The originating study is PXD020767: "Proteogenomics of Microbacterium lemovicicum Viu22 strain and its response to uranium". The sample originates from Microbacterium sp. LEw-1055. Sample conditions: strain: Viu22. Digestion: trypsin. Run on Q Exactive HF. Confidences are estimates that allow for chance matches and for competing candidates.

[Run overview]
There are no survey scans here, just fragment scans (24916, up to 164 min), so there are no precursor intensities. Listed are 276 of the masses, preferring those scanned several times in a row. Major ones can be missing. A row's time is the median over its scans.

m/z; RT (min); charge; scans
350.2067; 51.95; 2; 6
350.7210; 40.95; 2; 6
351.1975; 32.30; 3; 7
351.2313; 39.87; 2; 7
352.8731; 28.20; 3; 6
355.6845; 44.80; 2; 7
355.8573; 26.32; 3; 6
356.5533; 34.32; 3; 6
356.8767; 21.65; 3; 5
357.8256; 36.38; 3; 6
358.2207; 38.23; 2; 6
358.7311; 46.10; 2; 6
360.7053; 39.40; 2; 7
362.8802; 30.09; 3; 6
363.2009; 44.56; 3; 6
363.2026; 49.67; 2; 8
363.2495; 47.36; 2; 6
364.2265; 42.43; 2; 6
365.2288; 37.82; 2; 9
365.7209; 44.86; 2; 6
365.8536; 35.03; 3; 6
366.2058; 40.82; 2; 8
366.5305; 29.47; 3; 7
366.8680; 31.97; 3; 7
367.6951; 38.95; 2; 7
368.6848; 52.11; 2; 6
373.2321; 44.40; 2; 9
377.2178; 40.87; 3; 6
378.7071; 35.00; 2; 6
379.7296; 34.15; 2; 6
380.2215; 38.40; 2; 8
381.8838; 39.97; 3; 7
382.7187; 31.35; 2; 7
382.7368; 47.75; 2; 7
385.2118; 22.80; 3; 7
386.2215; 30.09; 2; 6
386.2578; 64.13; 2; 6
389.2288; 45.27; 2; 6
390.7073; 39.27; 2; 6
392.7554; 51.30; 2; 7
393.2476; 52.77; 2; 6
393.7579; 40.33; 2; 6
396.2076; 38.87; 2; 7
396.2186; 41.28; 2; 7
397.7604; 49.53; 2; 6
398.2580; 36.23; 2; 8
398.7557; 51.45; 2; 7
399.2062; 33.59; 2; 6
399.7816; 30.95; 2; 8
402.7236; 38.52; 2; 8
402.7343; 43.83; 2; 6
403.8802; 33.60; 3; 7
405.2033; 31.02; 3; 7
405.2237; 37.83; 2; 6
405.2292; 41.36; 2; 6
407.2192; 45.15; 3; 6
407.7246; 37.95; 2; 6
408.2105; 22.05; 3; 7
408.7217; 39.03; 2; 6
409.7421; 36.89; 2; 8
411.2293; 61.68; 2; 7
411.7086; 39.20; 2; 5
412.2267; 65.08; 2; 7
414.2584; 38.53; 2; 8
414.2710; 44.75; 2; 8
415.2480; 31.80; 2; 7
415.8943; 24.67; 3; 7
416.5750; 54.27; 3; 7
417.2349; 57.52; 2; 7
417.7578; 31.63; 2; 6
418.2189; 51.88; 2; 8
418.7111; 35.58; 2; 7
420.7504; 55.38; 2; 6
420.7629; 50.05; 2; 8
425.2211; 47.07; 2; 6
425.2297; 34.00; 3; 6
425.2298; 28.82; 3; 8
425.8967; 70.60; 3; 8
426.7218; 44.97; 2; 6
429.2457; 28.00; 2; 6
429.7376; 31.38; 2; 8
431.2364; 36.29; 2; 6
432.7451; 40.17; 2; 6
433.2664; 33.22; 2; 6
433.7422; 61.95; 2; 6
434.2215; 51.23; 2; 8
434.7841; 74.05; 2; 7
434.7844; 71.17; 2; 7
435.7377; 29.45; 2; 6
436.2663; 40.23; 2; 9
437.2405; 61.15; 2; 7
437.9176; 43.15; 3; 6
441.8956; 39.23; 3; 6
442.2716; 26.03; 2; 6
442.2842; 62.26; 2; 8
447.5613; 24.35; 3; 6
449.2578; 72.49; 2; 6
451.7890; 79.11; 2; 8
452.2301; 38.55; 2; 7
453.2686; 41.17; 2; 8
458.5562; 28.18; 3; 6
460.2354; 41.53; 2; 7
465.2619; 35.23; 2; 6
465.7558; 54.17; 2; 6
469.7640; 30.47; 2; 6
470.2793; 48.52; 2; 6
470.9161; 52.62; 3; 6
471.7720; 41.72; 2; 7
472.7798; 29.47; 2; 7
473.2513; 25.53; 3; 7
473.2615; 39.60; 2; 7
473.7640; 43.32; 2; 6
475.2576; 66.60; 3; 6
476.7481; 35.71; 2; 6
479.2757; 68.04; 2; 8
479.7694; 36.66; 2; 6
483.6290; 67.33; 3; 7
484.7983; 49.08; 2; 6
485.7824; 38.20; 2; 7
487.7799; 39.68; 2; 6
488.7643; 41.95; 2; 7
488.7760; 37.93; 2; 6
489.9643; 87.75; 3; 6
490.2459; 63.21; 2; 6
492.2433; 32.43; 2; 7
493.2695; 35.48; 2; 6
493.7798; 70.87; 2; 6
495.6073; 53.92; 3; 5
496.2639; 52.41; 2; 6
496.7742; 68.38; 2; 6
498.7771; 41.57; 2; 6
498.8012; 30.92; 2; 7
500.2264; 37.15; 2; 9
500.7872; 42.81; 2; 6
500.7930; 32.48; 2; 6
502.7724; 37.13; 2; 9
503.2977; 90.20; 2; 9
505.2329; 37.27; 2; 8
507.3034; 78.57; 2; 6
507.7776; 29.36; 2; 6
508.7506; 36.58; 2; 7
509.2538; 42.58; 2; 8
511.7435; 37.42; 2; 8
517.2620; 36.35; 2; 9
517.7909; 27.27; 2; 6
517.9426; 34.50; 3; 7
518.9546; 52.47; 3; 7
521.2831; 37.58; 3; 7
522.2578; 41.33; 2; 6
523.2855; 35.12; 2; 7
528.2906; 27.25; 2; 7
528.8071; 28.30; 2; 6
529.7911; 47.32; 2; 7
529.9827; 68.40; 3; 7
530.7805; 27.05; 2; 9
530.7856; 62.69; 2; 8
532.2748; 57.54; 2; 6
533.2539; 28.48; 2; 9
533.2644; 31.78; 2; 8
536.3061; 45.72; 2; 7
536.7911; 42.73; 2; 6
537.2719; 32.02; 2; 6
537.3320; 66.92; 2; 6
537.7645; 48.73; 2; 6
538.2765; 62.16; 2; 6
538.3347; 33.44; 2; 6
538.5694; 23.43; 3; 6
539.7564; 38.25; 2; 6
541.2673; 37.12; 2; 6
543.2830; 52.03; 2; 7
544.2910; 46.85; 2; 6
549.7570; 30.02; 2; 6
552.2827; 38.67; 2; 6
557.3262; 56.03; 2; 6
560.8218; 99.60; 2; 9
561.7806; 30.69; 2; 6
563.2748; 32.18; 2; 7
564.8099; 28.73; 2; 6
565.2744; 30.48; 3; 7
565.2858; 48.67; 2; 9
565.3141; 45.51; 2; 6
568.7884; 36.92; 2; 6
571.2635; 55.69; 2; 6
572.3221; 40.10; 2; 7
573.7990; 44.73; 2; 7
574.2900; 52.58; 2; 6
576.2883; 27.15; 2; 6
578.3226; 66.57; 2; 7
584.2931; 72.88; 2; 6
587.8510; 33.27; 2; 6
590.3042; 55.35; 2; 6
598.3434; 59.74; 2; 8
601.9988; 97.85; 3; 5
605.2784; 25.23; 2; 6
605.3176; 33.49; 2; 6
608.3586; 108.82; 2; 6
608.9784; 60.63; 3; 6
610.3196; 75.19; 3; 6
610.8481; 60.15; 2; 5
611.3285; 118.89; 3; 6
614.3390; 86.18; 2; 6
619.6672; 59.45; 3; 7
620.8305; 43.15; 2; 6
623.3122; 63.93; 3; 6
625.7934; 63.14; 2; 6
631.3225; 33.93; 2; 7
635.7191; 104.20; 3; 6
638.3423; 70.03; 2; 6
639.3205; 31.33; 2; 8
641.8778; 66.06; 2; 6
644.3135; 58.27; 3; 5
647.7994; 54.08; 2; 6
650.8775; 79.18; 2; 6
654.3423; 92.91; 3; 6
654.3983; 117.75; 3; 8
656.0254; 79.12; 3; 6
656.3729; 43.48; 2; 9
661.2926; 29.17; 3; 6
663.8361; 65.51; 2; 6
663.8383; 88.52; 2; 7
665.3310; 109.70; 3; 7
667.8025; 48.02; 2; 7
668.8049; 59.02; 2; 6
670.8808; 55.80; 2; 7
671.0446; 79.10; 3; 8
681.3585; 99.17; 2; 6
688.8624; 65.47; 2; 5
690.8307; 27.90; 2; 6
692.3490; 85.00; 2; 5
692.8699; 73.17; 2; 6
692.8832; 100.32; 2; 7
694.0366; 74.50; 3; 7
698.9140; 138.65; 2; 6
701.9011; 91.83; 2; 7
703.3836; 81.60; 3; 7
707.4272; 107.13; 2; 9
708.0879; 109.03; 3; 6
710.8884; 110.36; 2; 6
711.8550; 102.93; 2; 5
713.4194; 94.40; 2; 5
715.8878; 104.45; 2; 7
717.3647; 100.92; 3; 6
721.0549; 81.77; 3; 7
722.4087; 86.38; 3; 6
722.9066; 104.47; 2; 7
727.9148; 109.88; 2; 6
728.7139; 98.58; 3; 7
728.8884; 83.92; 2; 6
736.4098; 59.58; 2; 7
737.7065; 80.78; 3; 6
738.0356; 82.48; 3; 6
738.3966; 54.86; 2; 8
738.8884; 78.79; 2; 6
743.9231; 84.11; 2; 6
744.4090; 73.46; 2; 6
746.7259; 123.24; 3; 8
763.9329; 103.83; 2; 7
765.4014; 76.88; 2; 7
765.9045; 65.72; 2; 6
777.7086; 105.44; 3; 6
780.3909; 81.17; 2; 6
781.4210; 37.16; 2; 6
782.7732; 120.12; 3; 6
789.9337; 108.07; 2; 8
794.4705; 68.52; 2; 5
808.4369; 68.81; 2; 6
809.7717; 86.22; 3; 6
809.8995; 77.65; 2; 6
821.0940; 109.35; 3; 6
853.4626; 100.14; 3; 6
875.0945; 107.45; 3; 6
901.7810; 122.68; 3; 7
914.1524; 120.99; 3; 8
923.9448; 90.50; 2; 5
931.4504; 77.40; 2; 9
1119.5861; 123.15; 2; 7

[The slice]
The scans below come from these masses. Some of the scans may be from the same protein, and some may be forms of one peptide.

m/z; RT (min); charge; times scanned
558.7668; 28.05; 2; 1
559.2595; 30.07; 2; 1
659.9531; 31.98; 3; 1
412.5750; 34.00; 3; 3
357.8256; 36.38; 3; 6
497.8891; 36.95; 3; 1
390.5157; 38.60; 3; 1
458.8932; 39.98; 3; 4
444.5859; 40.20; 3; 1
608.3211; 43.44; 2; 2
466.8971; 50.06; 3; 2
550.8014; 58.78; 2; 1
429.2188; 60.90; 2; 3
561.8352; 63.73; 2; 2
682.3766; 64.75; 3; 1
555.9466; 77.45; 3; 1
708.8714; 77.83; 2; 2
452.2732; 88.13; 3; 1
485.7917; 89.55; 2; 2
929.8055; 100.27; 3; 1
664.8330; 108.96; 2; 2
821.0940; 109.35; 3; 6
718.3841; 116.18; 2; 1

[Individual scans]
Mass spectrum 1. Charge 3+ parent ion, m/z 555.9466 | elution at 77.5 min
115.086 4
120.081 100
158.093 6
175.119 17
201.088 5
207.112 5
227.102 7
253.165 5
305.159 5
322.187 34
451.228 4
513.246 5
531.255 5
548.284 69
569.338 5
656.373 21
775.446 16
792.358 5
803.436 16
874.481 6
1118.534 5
Peptide call: LRGLESFAEDPEFR (confidence 99%)
What each peak is:
mz,ion
175.12,y1
322.19,y2
451.23,y3
548.28,y4
792.36,y6
569.34,b5
656.37,b6
803.44,b7
874.48,b8
1118.53,b10
158.09,y1-NH3
305.16,y2-NH3
531.26,y4-NH3
253.17,b2-NH3
775.45,a7
201.09,internal AE
227.10,internal PE
120.08,F immonium

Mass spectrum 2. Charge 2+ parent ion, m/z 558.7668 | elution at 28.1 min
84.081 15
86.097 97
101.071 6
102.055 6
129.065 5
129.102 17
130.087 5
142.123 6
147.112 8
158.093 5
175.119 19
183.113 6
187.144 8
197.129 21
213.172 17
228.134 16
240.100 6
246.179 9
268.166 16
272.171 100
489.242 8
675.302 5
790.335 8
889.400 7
Peptide call: INVDADEQGR (confidence 99%)
What each peak is:
mz,ion
175.12,y1
489.24,y4
675.30,y6
790.34,y7
889.40,y8
228.13,b2
158.09,y1-NH3
86.10,L/I immonium
101.07,Q immonium
102.06,E immonium

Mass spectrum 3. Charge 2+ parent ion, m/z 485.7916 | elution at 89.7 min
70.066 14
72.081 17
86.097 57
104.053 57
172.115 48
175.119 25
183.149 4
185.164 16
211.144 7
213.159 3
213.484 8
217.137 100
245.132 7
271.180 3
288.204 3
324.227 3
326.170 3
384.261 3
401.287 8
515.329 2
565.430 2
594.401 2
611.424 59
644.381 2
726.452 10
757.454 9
Peptide call: MIDPLLLR (confidence 99%)
What each peak is:
mz,ion
175.12,y1
288.20,y2
401.29,y3
611.42,y5
726.45,y6
245.13,b2
271.18,y2-NH3
384.26,y3-NH3
594.40,y5-NH3
217.14,a2
183.15,internal PL-CO
211.14,internal PL
324.23,internal PLL
326.17,internal IDP
70.07,P immonium
86.10,L/I immonium
104.05,M immonium

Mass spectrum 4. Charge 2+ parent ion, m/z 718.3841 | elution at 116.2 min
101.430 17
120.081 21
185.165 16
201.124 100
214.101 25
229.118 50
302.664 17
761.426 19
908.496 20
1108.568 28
Peptide call: DIVAEFTQFPLR (confidence 90%)
What each peak is:
mz,ion
761.43,y6
908.50,y7
1108.57,y9
229.12,b2
201.12,a2
120.08,F immonium

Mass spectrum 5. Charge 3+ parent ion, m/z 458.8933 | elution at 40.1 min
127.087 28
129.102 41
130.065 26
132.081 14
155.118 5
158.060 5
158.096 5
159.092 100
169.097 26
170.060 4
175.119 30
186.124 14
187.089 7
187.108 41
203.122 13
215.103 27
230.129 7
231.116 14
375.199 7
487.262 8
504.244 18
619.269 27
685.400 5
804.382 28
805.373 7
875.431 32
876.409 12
Peptide call: VDVWAGKDEAER (confidence 99%)
What each peak is:
mz,ion
175.12,y1
375.20,y3
504.24,y4
619.27,y5
804.38,y7
875.43,y8
215.10,b2
187.11,a2
186.12,internal GK
159.09,W immonium

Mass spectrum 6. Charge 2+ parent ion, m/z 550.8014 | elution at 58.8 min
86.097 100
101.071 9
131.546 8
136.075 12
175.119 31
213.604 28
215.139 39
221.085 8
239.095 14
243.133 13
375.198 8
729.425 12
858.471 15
Peptide call: LEELQLAER (confidence 99%)
What each peak is:
mz,ion
175.12,y1
375.20,y3
729.43,y6
858.47,y7
243.13,b2
215.14,a2
86.10,L/I immonium
101.07,Q immonium

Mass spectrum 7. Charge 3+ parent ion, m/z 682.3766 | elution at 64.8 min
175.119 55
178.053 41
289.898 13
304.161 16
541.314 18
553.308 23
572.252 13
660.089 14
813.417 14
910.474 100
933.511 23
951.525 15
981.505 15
Peptide call: RPDALPVTTLAPGTNPTAPR (confidence 90%)
What each peak is:
mz,ion
175.12,y1
541.31,y5
813.42,y8
910.47,y9
981.51,y10
553.31,b5
951.53,b9
933.51,b9-H2O

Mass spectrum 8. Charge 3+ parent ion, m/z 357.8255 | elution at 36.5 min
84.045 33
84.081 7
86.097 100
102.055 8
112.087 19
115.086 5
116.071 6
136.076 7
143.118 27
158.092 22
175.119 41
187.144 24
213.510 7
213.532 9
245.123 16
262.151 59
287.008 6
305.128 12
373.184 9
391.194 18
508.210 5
Peptide call: no confident match

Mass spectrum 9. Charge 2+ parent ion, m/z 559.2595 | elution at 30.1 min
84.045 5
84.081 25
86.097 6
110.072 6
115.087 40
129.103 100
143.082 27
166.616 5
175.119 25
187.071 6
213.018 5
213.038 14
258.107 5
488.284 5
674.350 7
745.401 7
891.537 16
Peptide call: AADDADAAIER (confidence 99%)
What each peak is:
mz,ion
175.12,y1
488.28,y4
674.35,y6
143.08,b2
258.11,b3
115.09,a2
84.05,E-H2O immonium
86.10,L/I immonium

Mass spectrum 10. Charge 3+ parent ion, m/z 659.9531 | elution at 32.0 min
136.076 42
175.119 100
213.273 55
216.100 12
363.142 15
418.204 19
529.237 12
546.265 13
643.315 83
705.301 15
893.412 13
Peptide call: NEHNDRFGDYSPQGADR (confidence 90%)
What each peak is:
mz,ion
175.12,y1
418.20,y4
546.27,y5
643.32,y6
893.41,y8
529.24,y5-NH3
363.14,b3-H2O
216.10,a2
136.08,Y immonium

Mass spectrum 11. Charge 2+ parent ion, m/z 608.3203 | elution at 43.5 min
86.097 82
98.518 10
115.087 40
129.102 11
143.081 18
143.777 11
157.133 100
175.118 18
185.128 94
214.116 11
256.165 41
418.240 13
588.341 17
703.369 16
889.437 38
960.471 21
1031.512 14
Peptide call: ALAAADDAVTAAR (confidence 99%)
What each peak is:
mz,ion
175.12,y1
418.24,y4
588.34,y6
703.37,y7
889.44,y9
960.47,y10
1031.51,y11
185.13,b2
256.17,b3
157.13,a2
115.09,internal AA-CO
143.08,internal AA
214.12,internal AAA
86.10,L/I immonium

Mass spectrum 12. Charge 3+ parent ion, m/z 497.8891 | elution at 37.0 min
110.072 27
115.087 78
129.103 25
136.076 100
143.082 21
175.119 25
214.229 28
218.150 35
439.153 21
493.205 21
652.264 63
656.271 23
Peptide call: ADHDVNLAYC[+57.0215]DAK (confidence 90%)
What each peak is:
mz,ion
218.15,y2
493.21,y4
656.27,y5
439.15,b4
652.26,b6
129.10,y1-H2O
110.07,H immonium
136.08,Y immonium

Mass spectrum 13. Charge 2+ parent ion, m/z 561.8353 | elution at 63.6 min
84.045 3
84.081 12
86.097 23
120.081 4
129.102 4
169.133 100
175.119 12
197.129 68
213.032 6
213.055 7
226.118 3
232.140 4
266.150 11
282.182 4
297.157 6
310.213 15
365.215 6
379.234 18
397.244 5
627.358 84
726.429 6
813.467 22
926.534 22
Peptide call: no confident match

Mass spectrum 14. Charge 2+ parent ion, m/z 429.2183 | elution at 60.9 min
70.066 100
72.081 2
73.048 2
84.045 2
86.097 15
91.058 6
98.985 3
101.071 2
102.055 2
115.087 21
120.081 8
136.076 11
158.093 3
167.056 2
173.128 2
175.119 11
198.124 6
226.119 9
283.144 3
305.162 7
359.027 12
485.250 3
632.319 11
Peptide call: unidentified

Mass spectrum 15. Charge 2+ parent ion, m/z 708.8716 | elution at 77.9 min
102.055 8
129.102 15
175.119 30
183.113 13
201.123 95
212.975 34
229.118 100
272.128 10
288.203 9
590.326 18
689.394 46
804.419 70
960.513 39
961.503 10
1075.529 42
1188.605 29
Peptide call: VELDGVDVSTLNR (confidence 99%)
What each peak is:
mz,ion
175.12,y1
590.33,y5
689.39,y6
804.42,y7
960.51,y9
1075.53,y10
229.12,b2
201.12,a2
102.06,E immonium

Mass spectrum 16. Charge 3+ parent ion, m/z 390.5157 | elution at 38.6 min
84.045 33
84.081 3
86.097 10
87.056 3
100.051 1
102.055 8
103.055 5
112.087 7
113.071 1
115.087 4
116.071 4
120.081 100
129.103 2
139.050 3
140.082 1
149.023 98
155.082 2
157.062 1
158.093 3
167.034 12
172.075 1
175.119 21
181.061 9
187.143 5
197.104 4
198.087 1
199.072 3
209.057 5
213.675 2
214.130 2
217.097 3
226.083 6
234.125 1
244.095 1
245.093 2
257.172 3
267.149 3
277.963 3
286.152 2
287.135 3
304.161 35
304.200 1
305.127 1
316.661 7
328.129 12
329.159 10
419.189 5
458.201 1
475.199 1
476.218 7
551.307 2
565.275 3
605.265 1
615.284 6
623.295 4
Peptide call: ENFFGRDER (confidence 95%)
What each peak is:
mz,ion
175.12,y1
304.16,y2
419.19,y3
316.66,y5++
244.10,b2
158.09,y1-NH3
286.15,y2-H2O
287.14,y2-NH3
615.28,y5-NH3
226.08,b2-H2O
102.06,a1
214.13,internal GR
329.16,internal GRD
458.20,internal GRDE
84.05,E-H2O immonium
87.06,N immonium
112.09,R-NH3 immonium
120.08,F immonium

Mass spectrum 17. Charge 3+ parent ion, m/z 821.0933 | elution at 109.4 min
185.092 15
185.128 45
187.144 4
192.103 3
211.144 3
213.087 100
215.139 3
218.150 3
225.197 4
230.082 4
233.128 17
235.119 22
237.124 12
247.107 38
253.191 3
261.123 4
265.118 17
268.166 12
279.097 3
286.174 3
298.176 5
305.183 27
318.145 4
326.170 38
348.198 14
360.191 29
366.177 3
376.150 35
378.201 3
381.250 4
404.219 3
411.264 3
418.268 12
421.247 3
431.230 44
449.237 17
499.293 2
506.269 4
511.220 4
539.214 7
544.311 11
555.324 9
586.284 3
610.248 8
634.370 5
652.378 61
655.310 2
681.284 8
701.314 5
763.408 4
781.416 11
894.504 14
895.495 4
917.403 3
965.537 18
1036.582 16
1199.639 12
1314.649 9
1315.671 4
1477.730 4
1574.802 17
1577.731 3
Peptide call: AIYTLPDLPYDYAALEPHISAK (confidence 99%)
What each peak is:
mz,ion
218.15,y2
305.18,y3
418.27,y4
555.32,y5
652.38,y6
781.42,y7
894.50,y8
965.54,y9
1036.58,y10
1199.64,y11
1314.65,y12
1477.73,y13
1574.80,y14
185.13,b2
348.20,b3
449.24,b4
634.37,y6-H2O
763.41,y7-H2O
431.23,b4-H2O
544.31,b5-H2O
421.25,a4
185.09,internal PD-CO
187.14,internal TL-CO
211.14,internal LP
213.09,internal PD
215.14,internal TL
233.13,internal PY-CO
235.12,internal PH
237.12,internal YT-CO
247.11,internal YT-H2O
261.12,internal PY
265.12,internal YT
279.10,internal YD
326.17,internal LPD
360.19,internal IYT-H2O
376.15,internal PYD
378.20,internal IYT
506.27,internal PHISA
539.21,internal PYDY
586.28,internal PDLPY
610.25,internal PYDYA
681.28,internal PYDYAA
701.31,internal PDLPYD

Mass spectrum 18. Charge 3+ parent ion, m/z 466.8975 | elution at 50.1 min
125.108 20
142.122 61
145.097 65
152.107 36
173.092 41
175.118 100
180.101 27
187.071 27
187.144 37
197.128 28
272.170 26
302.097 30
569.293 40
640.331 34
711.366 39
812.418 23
Peptide call: LTADDATAAWHAR (confidence 90%)
What each peak is:
mz,ion
175.12,y1
569.29,y4
640.33,y5
711.37,y6
812.42,y7
197.13,b2-H2O
187.14,a2
145.10,internal TA-CO
173.09,internal TA
187.07,internal AD
302.10,internal ADD

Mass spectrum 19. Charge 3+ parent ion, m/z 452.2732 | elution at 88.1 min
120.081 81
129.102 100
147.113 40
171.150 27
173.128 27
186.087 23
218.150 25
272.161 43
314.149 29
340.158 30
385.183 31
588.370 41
Peptide call: AGANAILGVSLAVAK (confidence 90%)
What each peak is:
mz,ion
147.11,y1
218.15,y2
588.37,y6
314.15,b4
385.18,b5
129.10,y1-H2O
272.16,internal SLA

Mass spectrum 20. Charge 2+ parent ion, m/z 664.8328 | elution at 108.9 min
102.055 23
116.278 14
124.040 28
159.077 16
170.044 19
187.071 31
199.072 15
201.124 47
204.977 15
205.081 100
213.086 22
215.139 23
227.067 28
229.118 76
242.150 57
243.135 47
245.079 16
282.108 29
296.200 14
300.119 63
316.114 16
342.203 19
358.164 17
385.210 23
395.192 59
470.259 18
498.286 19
Peptide call: IDIQPDSILEDA (confidence 90%)
What each peak is:
mz,ion
205.08,y2
229.12,b2
342.20,b3
470.26,b4
187.07,y2-H2O
316.11,y3-H2O
201.12,a2
282.11,internal PDS-H2O
300.12,internal PDS
358.16,internal LED
102.06,E immonium

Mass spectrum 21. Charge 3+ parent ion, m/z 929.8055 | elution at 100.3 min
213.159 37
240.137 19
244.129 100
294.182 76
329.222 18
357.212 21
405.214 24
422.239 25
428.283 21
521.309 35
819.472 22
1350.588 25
Peptide call: VLSGVYPAGDYRGEIEFDGQIVQFK (confidence 90%)
What each peak is:
mz,ion
294.18,y2
422.24,y3
521.31,y4
819.47,y7
213.16,b2
357.21,b4
405.21,y3-NH3
244.13,internal SGV

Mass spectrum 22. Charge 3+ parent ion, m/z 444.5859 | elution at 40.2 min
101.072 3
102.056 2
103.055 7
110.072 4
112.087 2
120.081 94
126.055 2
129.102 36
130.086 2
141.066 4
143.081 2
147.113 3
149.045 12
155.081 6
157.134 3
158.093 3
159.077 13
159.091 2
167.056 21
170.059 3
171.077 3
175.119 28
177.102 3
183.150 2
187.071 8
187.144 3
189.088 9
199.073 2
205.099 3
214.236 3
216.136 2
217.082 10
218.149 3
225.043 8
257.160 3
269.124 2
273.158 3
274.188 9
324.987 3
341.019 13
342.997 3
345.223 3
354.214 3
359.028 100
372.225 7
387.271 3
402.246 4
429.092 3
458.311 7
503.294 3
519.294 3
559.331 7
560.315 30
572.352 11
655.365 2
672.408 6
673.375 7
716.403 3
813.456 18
Peptide call: FGSKVPGVGTQVR (confidence 99%)
What each peak is:
mz,ion
175.12,y1
274.19,y2
402.25,y3
503.29,y4
560.32,y5
716.40,y7
813.46,y8
205.10,b2
519.29,b5
673.38,b7
158.09,y1-NH3
257.16,y2-NH3
655.37,b7-H2O
177.10,a2
273.16,internal GSK
372.23,internal GSKV
101.07,Q immonium
112.09,R-NH3 immonium
120.08,F immonium

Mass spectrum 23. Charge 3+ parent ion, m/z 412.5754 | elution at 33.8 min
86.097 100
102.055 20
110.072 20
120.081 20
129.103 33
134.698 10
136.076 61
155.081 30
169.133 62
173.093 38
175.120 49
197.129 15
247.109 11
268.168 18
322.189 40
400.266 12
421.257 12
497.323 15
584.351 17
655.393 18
Peptide call: not identified

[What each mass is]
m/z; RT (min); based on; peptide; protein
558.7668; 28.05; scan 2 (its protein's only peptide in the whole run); INVDADEQGR; N-acetyltransferase (A0A4Y3QGA8) (rests on one peptide)
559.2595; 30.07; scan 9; AADDADAAIER; -
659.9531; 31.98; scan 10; NEHNDRFGDYSPQGADR; -
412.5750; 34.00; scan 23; no label; -
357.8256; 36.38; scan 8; no label; -
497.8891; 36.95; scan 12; ADHDVNLAYC[+57.0215]DAK; -
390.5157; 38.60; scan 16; ENFFGRDER; -
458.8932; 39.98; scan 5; VDVWAGKDEAER; -
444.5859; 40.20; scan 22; FGSKVPGVGTQVR; -
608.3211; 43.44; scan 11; ALAAADDAVTAAR; -
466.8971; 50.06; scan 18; LTADDATAAWHAR; -
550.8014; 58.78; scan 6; LEELQLAER; -
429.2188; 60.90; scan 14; no label; -
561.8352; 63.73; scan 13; no label; -
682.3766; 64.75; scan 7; RPDALPVTTLAPGTNPTAPR; -
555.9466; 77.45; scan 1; LRGLESFAEDPEFR; -
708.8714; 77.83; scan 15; VELDGVDVSTLNR; -
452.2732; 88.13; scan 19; AGANAILGVSLAVAK; -
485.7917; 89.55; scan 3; MIDPLLLR; -
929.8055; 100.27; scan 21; VLSGVYPAGDYRGEIEFDGQIVQFK; -
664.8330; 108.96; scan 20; IDIQPDSILEDA; -
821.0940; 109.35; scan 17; AIYTLPDLPYDYAALEPHISAK; -
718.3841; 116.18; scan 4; DIVAEFTQFPLR; -